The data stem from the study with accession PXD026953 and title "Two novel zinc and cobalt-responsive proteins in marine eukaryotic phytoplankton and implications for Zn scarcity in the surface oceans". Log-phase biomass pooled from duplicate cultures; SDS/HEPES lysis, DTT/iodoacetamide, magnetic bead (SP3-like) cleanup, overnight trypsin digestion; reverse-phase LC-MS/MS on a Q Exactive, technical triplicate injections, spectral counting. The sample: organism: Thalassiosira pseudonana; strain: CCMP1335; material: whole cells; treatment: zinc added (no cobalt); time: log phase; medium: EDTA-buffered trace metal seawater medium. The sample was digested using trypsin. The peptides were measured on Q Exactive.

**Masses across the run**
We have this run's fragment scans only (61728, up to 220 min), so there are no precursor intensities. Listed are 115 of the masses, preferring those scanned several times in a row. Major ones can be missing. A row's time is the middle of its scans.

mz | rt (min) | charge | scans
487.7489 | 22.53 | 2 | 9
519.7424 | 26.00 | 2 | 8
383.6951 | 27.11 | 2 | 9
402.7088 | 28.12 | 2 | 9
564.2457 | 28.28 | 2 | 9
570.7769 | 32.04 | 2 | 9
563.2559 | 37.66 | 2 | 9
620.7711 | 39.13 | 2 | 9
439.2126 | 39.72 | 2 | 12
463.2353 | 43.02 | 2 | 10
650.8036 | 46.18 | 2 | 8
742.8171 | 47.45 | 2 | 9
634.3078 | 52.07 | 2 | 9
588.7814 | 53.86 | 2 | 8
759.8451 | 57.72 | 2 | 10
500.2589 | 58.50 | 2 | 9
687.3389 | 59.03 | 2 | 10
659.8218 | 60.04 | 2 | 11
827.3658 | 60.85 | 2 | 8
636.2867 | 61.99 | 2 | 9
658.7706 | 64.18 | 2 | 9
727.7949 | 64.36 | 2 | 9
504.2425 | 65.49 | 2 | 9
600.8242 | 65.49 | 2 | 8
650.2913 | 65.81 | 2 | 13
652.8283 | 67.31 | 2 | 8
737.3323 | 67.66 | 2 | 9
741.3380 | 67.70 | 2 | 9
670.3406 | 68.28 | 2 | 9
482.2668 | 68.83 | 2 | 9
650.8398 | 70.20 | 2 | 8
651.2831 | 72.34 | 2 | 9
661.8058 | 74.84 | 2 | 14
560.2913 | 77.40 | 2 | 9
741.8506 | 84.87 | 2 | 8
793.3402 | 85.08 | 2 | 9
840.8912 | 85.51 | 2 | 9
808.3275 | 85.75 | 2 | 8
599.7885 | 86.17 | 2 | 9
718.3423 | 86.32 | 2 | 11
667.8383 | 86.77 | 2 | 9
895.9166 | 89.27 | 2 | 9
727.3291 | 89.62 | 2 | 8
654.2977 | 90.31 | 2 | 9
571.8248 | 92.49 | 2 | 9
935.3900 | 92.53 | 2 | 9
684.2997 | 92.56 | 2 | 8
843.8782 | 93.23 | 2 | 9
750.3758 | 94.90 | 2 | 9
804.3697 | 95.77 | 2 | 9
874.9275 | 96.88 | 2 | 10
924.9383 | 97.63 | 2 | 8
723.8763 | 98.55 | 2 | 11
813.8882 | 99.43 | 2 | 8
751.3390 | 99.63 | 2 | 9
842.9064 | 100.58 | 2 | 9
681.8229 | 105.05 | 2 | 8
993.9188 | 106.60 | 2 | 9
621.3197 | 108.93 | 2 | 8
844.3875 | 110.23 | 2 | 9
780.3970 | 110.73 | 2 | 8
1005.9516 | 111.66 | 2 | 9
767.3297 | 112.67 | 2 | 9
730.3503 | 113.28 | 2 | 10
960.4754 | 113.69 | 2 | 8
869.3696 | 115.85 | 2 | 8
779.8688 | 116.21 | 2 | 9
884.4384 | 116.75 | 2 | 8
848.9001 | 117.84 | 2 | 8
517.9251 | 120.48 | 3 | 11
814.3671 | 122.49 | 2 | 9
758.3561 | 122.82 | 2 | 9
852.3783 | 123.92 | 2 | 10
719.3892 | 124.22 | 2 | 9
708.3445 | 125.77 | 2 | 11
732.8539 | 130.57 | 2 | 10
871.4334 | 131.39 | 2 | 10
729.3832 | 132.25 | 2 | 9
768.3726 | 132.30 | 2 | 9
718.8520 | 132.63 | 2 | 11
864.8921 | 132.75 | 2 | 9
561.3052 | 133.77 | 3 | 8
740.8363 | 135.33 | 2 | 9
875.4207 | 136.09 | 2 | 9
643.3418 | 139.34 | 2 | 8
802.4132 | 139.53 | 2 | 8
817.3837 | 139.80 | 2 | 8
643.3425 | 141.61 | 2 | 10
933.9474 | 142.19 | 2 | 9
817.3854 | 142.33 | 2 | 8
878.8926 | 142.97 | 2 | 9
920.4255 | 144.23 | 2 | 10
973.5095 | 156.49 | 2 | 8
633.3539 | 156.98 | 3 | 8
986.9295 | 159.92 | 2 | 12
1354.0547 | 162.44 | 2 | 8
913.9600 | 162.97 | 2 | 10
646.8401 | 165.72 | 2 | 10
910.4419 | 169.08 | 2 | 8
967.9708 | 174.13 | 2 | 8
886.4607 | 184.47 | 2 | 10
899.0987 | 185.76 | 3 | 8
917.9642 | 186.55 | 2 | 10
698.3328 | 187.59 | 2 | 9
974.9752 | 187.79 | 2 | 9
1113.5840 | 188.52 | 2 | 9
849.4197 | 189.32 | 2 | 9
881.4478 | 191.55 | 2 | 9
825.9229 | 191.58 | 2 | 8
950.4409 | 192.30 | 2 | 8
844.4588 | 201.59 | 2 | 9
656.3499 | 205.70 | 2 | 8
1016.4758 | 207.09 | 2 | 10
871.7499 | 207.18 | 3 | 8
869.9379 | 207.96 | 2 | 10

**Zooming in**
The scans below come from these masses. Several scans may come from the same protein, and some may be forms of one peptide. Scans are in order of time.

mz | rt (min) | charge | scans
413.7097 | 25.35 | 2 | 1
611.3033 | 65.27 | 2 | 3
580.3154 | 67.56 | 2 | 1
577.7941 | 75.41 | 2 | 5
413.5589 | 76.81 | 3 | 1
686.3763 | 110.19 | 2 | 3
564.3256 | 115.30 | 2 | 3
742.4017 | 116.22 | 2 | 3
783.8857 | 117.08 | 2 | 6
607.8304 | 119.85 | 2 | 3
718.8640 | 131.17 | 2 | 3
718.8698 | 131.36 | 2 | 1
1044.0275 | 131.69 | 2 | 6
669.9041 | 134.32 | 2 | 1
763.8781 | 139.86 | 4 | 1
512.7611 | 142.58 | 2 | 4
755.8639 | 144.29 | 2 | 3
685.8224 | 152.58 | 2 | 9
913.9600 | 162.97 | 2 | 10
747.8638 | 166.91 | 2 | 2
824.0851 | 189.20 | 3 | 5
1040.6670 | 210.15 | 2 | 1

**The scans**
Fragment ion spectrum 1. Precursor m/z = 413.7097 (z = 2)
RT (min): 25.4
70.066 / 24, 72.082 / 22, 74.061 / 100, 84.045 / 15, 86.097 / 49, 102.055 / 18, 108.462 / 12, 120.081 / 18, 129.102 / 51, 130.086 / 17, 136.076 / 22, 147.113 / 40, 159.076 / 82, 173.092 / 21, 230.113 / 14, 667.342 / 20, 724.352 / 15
Candidate: TGATGFGSK via the M+1 peak
How sure: 99%
Fragment annotation: 74.061 [a1], 120.081 [imm F], 129.102 [y1-H2O], 130.086 [y1-NH3], 147.113 [y1], 159.076 [b2], 173.092 [int AT], 230.113 [b3], 667.342 [y7], 724.352 [y8]

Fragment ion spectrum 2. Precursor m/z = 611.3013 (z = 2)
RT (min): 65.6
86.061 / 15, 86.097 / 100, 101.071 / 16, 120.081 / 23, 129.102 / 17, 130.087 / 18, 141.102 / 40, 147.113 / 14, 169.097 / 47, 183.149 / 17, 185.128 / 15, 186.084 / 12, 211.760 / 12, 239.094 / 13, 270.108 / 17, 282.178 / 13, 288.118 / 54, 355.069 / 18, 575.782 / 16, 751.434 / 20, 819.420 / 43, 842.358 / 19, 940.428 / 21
Candidate: APIVDSEYEAK
How sure: 65%
Fragment annotation: 86.097 [imm L/I], 129.102 [y1-H2O], 130.087 [y1-NH3], 141.102 [a2], 147.113 [y1], 169.097 [b2], 282.178 [b3], 575.782 [y10++], 940.428 [y8]

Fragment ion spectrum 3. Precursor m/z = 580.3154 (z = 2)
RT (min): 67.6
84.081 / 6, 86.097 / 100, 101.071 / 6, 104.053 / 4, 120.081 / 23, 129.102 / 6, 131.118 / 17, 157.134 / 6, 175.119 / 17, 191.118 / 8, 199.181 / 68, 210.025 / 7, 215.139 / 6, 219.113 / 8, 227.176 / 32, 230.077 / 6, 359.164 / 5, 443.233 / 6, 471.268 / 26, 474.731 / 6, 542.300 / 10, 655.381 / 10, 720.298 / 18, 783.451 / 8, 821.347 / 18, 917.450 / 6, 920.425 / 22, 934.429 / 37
Candidate: FAGTQLAPAQR
How sure: 99%
Fragment annotation: 86.097 [imm L/I], 101.071 [imm Q], 120.081 [imm F], 175.119 [y1], 191.118 [a2], 219.113 [b2], 471.268 [y4], 542.300 [y5], 655.381 [y6], 783.451 [y7]

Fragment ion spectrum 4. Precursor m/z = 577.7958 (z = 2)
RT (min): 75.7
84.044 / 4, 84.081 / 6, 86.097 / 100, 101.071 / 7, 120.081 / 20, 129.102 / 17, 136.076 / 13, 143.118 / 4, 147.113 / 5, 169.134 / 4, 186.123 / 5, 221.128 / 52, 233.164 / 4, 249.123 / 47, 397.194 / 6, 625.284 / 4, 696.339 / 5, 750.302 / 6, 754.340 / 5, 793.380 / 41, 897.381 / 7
Candidate: TFIPASNYNK
How sure: 99%
Fragment annotation: 84.081 [imm K-NH3], 86.097 [imm L/I], 120.081 [imm F], 129.102 [y1-H2O], 136.076 [imm Y], 147.113 [y1], 221.128 [a2], 249.123 [b2], 397.194 [y7++], 793.380 [y7]

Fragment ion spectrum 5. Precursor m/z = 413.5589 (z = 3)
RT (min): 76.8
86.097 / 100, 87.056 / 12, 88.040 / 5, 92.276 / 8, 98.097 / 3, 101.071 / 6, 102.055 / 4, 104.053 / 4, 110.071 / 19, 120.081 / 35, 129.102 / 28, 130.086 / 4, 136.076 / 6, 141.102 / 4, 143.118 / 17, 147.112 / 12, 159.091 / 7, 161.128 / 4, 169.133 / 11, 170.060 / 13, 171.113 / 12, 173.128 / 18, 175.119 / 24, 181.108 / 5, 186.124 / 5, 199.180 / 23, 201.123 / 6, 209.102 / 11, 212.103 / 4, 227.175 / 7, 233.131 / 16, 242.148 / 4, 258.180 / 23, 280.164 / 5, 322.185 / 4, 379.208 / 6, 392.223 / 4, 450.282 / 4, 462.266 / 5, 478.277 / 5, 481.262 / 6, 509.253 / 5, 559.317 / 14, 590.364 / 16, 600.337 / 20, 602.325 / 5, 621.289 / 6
Candidate: HALGVSNPSSLR via the M+1 peak
How sure: 95%
Fragment annotation: 86.097 [imm L/I], 87.056 [imm N], 110.071 [imm H], 175.119 [y1], 181.108 [a2], 209.102 [b2], 242.148 [int ALG], 280.164 [y5++], 322.185 [b3], 379.208 [b4], 450.282 [a5], 462.266 [y4], 478.277 [b5], 559.317 [y5]

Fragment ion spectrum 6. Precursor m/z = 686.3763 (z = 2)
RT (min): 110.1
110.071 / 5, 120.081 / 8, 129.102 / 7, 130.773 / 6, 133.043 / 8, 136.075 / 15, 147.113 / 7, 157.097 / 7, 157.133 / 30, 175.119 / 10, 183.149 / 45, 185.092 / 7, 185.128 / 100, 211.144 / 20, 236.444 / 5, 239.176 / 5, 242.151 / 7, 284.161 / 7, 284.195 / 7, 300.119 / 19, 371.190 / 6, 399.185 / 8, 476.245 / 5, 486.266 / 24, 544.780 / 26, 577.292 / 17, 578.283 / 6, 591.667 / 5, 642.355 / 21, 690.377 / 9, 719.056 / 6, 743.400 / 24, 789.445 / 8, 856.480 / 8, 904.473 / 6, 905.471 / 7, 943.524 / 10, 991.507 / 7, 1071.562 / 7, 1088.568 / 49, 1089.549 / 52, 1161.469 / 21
Candidate: ALVPSDVLTASNGK
How sure: 99%
Fragment annotation: 129.102 [y1-H2O], 147.113 [y1], 157.097 [int PS-CO], 157.133 [a2], 185.092 [int PS], 185.128 [b2], 284.161 [int VPS], 284.195 [b3], 300.119 [int PSD], 399.185 [int VPSD], 476.245 [y5], 544.780 [y11++], 577.292 [y6], 690.377 [y7], 789.445 [y8], 904.473 [y9], 905.471 [y9 M+1], 991.507 [y10], 1088.568 [y11]

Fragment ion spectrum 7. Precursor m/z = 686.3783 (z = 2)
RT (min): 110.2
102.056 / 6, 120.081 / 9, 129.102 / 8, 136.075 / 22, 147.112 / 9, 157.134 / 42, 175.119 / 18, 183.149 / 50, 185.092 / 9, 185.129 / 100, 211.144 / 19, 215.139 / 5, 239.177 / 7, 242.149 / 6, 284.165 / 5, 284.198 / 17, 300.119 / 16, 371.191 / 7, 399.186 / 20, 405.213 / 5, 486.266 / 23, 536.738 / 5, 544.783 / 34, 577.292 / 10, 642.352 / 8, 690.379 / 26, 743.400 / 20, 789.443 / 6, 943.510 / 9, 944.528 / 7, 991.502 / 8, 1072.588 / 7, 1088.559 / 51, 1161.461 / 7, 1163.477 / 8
Same precursor as scan 6 and at about the same time. Recurring here: scan 6's b3, y1, y6, y7, y8, y10, y11 and y11++.
Candidate: ALVPSDVLTASNGK
How sure: 99%
Fragment annotation: 129.102 [y1-H2O], 147.112 [y1], 157.134 [a2], 185.092 [int PS], 185.129 [b2], 215.139 [int LT], 284.198 [b3], 300.119 [int PSD], 399.186 [int VPSD], 405.213 [y4], 544.783 [y11++], 577.292 [y6], 642.352 [y13-NH3++], 690.379 [y7], 789.443 [y8], 991.502 [y10], 1088.559 [y11]

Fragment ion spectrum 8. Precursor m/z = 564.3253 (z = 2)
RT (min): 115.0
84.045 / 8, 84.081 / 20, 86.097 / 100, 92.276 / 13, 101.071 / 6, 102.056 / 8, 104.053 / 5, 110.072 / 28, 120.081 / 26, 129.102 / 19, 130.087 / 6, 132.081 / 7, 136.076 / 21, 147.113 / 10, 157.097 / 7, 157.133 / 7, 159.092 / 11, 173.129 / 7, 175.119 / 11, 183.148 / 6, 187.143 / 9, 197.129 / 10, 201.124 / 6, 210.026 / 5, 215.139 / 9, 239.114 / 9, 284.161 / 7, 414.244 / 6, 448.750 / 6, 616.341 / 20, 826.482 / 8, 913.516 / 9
Candidate: LTSPIDLAAAR
How sure: 90%
Fragment annotation: 86.097 [imm L/I], 175.119 [y1], 187.143 [a2], 197.129 [b2-H2O], 215.139 [b2], 284.161 [b3-H2O], 448.750 [y9-NH3++], 616.341 [y6], 826.482 [y8], 913.516 [y9]

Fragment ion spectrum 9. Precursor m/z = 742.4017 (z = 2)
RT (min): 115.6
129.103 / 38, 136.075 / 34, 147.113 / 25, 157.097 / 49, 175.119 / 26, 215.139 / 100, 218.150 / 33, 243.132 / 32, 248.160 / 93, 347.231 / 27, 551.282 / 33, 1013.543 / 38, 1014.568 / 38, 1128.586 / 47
Candidate: EILDGDNGPILVTK
How sure: 90%
Fragment annotation: 129.103 [y1-H2O], 147.113 [y1], 215.139 [a2], 243.132 [b2], 248.160 [y2], 347.231 [y3], 1013.543 [y10], 1128.586 [y11]

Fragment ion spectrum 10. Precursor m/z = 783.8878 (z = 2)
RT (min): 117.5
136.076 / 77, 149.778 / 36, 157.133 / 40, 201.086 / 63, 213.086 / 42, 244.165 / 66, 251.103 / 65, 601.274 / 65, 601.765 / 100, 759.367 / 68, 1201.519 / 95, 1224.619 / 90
Candidate: EAAATSLAEFTEQAK
How sure: 60%
Fragment annotation: 201.086 [b2], 1224.619 [y11]

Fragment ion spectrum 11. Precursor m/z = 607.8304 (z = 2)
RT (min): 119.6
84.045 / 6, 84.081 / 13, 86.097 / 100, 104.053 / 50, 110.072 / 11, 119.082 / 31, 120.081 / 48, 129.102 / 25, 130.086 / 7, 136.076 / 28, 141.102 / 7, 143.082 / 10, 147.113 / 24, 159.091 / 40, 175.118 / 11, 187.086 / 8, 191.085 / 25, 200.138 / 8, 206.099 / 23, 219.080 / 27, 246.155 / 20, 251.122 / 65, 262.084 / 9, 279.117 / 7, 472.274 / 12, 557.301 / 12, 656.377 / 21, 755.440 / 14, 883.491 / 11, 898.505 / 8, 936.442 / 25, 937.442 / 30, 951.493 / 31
Candidate: SMLGAVVPVDAR
How sure: 99%
Fragment annotation: 86.097 [imm L/I], 104.053 [imm M], 175.118 [y1], 191.085 [a2], 219.080 [b2], 246.155 [y2], 557.301 [y5], 656.377 [y6], 755.440 [y7], 883.491 [y9], 951.493 [b10-H2O]

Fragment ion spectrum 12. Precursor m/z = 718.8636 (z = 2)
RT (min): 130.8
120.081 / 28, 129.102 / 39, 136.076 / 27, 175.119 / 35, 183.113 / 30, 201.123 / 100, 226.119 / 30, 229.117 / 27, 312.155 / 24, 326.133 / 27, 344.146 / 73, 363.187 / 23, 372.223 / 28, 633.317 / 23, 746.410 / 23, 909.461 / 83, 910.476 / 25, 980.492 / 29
Candidate: EVDLAYLAAQTDK
How sure: 99%
Fragment annotation: 129.102 [y1-H2O], 136.076 [imm Y], 201.123 [a2], 229.117 [b2], 326.133 [b3-H2O], 344.146 [b3], 363.187 [y3], 633.317 [y6], 746.410 [y7], 909.461 [y8], 980.492 [y9]

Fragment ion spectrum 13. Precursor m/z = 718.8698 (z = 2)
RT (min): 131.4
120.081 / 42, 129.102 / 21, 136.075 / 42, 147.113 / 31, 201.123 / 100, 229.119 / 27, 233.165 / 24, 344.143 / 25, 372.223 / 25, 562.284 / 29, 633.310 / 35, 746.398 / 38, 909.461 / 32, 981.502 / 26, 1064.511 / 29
The same precursor as scan 12. The peaks in common include that scan's b2, b3, y6, y7 and y8.
Candidate: EVDLAYLAAQTDK
How sure: 99%
Fragment annotation: 129.102 [y1-H2O], 136.075 [imm Y], 147.113 [y1], 201.123 [a2], 229.119 [b2], 344.143 [b3], 562.284 [y5], 633.310 [y6], 746.398 [y7], 909.461 [y8]

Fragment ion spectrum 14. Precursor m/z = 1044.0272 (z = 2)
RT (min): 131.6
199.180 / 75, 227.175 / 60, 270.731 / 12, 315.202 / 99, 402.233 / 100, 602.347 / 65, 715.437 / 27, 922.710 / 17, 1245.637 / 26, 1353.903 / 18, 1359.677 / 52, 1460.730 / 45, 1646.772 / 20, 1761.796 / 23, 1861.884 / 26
Candidate: LIVDDATNDDNSVISLSPAK
How sure: 99%
Fragment annotation: 199.180 [a2], 227.175 [b2], 315.202 [y3], 402.233 [y4], 602.347 [y6], 715.437 [y7], 1245.637 [y12], 1359.677 [y13], 1460.730 [y14], 1646.772 [y16], 1761.796 [y17]

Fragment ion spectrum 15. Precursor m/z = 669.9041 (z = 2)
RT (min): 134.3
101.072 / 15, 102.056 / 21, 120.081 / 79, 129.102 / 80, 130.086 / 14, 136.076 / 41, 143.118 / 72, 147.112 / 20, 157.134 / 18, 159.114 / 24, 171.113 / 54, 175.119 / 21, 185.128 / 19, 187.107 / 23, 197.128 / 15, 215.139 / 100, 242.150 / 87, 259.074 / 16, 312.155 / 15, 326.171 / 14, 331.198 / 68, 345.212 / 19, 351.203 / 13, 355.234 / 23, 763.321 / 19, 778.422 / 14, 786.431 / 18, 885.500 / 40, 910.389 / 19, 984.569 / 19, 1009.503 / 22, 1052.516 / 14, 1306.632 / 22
Candidate: AVALVVDPIQSVK
How sure: 99%
Fragment annotation: 101.072 [imm Q], 129.102 [y1-H2O], 130.086 [y1-NH3], 143.118 [a2], 147.112 [y1], 171.113 [b2], 242.150 [b3], 312.155 [int VDP], 326.171 [int DPI], 355.234 [b4], 786.431 [y7], 885.500 [y8], 984.569 [y9]

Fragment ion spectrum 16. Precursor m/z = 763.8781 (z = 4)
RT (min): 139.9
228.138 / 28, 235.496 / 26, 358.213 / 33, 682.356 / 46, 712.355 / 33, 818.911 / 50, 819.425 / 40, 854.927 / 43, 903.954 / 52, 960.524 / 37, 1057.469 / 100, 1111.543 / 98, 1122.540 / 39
Candidate: VVETDPAPYC[Carbamidomethyl]IVAPDTVIHC[Carbamidomethyl]EGEPVKR via the M+1 peak
How sure: 60%
Fragment annotation: 712.355 [b7], 818.911 [y14++], 903.954 [y16++], 1111.543 [y9]

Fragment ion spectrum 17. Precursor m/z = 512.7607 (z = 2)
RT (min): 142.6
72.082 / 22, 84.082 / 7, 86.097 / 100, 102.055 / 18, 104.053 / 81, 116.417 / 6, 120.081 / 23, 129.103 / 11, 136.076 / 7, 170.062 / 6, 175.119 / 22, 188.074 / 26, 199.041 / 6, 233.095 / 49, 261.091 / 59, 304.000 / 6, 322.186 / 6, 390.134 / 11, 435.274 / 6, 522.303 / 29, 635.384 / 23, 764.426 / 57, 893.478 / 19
Candidate: MEELSLFR
How sure: 99%
Fragment annotation: 86.097 [imm L/I], 102.055 [imm E], 104.053 [imm M], 120.081 [imm F], 175.119 [y1], 233.095 [a2], 261.091 [b2], 322.186 [y2], 390.134 [b3], 435.274 [y3], 522.303 [y4], 635.384 [y5], 764.426 [y6], 893.478 [y7]

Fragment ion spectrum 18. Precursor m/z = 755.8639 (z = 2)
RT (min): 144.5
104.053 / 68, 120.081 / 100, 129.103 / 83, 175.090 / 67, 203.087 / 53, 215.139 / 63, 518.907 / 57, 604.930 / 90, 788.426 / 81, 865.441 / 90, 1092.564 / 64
Candidate: MASENLGEFLTGNK
How sure: 55%
Fragment annotation: 104.053 [imm M], 120.081 [imm F], 129.103 [y1-H2O], 175.090 [a2], 203.087 [b2], 215.139 [int LT], 865.441 [y8], 1092.564 [y10]

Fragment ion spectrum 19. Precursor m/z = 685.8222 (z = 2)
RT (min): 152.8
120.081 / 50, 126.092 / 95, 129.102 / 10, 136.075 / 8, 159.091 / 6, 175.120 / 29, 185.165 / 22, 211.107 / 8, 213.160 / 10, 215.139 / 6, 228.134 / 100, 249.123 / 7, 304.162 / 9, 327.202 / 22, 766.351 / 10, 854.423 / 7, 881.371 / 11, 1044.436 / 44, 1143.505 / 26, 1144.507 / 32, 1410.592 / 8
Candidate: [Acetyl]-GKVYDWFEER
How sure: 98%
Fragment annotation: 120.081 [imm F], 136.075 [imm Y], 159.091 [imm W], 175.120 [y1], 211.107 [b2-NH3], 228.134 [b2], 304.162 [y2], 327.202 [b3], 766.351 [y5], 881.371 [y6], 1044.436 [y7], 1143.505 [y8], 1144.507 [y8 M+1]

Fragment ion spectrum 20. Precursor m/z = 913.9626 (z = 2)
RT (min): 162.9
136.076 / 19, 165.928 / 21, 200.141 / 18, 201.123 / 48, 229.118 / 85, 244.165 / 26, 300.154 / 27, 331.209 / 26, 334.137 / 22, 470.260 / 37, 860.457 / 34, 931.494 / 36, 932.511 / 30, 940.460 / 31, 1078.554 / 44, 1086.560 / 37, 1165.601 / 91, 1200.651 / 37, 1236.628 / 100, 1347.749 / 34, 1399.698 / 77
Candidate: DLAQYASFAQTLQQSR
How sure: 90%
Fragment annotation: 136.076 [imm Y], 201.123 [a2], 229.118 [b2], 300.154 [b3], 860.457 [y7], 931.494 [y8], 1078.554 [y9], 1165.601 [y10], 1236.628 [y11], 1399.698 [y12]

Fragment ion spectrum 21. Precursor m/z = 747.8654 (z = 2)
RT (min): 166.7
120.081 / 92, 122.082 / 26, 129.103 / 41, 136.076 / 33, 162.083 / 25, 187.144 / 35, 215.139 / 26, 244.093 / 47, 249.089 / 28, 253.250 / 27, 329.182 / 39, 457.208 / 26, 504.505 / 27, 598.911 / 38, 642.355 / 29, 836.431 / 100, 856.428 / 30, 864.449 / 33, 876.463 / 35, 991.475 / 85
Candidate: GEGLFDSFGPAIER
How sure: 90%
Fragment annotation: 120.081 [imm F], 244.093 [b3], 642.355 [y6], 876.463 [y8], 991.475 [y9]

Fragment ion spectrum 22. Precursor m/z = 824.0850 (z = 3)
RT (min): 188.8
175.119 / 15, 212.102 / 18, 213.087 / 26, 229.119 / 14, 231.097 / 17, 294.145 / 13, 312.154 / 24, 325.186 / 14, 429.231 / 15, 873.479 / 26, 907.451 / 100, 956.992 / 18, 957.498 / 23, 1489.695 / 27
Candidate: ETVVEVPNISWDDIGGLEDVKR
How sure: 90%
Fragment annotation: 175.119 [y1], 212.102 [int PN], 213.087 [b2-H2O], 229.119 [int VE], 231.097 [b2], 312.154 [b3-H2O], 325.186 [int PNI], 429.231 [b4], 873.479 [y8], 907.451 [y16++], 956.992 [y17++], 957.498 [y17++ M+1]

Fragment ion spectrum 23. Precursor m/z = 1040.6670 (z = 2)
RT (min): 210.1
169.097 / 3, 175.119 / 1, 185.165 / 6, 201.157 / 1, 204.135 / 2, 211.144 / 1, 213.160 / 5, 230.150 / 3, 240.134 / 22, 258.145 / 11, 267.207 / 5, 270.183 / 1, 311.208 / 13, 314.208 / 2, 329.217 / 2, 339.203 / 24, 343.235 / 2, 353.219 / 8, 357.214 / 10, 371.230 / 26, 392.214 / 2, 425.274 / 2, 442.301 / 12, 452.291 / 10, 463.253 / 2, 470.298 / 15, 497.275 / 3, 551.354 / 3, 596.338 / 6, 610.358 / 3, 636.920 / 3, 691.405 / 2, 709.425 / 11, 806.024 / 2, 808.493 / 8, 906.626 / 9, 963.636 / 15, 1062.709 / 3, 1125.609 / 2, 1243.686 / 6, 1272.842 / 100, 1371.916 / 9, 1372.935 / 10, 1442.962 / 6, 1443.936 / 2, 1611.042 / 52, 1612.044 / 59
Candidate: IVTGVPAAVPIVGPPLVLVLR
How sure: 99%
Fragment annotation: 169.097 [int PA], 175.119 [y1], 185.165 [a2], 211.144 [int PI], 213.160 [b2], 240.134 [int PAA], 258.145 [int VTG], 270.183 [int IVG], 314.208 [b3], 339.203 [int VPAA], 343.235 [a4], 353.219 [b4-H2O], 357.214 [int VTGV], 371.230 [b4], 442.301 [a5], 452.291 [b5-H2O], 470.298 [b5], 636.920 [y12++], 709.425 [b8], 806.024 [y16++], 808.493 [b9], 963.636 [y9], 1062.709 [y10], 1272.842 [y12], 1371.916 [y13], 1442.962 [y14], 1611.042 [y16], 1612.044 [y16 M+1]

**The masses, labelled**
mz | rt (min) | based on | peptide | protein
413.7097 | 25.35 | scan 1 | TGATGFGSK via the M+1 peak | Cytosol aminopeptidase domain-containing protein (B8C861)
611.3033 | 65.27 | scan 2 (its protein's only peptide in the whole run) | APIVDSEYEAK (uncertain) | CP12 domain-containing protein (B8BQS1), if the peptide is right (rests on one peptide)
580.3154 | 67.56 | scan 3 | FAGTQLAPAQR | Ion transport domain-containing protein (B8C5D9)
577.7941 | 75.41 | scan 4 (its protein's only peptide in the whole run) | TFIPASNYNK | rpl13 (rests on one peptide)
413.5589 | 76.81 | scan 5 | HALGVSNPSSLR via the M+1 peak | Cell division cycle protein 48 (B8BPW0)
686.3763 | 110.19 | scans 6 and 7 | ALVPSDVLTASNGK | Cytosol aminopeptidase domain-containing protein (B8C861)
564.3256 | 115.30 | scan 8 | LTSPIDLAAAR | Uncharacterized protein (B8C8T4)
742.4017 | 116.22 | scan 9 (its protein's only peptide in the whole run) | EILDGDNGPILVTK | Rieske domain-containing protein (B8BV16) (rests on one peptide)
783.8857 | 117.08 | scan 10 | EAAATSLAEFTEQAK (uncertain) | Uncharacterized protein (B8C8T4), if the peptide is right
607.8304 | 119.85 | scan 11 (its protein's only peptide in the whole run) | SMLGAVVPVDAR | Sodium dependent bile acid symporter (B8CAH3) (rests on one peptide)
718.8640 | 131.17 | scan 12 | EVDLAYLAAQTDK | Cell division cycle protein 48 (B8BPW0)
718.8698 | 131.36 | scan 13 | EVDLAYLAAQTDK | Cell division cycle protein 48 (B8BPW0)
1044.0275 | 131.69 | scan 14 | LIVDDATNDDNSVISLSPAK | Cell division cycle protein 48 (B8BPW0)
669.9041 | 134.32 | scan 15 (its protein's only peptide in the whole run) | AVALVVDPIQSVK | RPN11 (rests on one peptide)
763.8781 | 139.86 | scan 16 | VVETDPAPYC[Carbamidomethyl]IVAPDTVIHC[Carbamidomethyl]EGEPVKR via the M+1 peak (uncertain) | Cell division cycle protein 48 (B8BPW0), if the peptide is right
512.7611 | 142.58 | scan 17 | MEELSLFR | Cell division cycle protein 48 (B8BPW0)
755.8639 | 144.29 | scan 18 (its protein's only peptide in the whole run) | MASENLGEFLTGNK (uncertain) | Transmembrane 9 superfamily member (B8C116), if the peptide is right (rests on one peptide)
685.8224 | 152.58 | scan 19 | [Acetyl]-GKVYDWFEER | petB
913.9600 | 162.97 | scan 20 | DLAQYASFAQTLQQSR | Cell division cycle protein 48 (B8BPW0)
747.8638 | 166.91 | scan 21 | GEGLFDSFGPAIER | Uncharacterized protein (B8C8T4)
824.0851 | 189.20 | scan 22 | ETVVEVPNISWDDIGGLEDVKR | Cell division cycle protein 48 (B8BPW0)
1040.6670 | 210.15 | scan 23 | IVTGVPAAVPIVGPPLVLVLR | petB

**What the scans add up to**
- Scans 1, 6 and 7: 2 peptides of Cytosol aminopeptidase domain-containing protein (THAPSDRAFT_29314, B8C861, Thalassiosira pseudonana). These scans cover residues 99-112 and 247-255 of its 266 residues.
- Scans 5, 12, 13, 14, 17, 20 and 22: 6 peptides of Cell division cycle protein 48 (THAPSDRAFT_267952, B8BPW0, Thalassiosira pseudonana). These scans cover residues 25-52, 452-485, 667-679 and 753-768 of its 811 residues. Scan 16 may belong here too.
- Scans 8 and 21: 2 peptides of Uncharacterized protein (THAPSDRAFT_24247, B8C8T4, Thalassiosira pseudonana). These scans cover residues 153-166 and 313-323 of its 573 residues. Scan 10 may belong here too.
- Scans 19 and 23: 2 peptides of Cytochrome b6 (petB, A0T0T6, Thalassiosira pseudonana). These scans cover residues 2-11 and 150-170 of its 215 residues.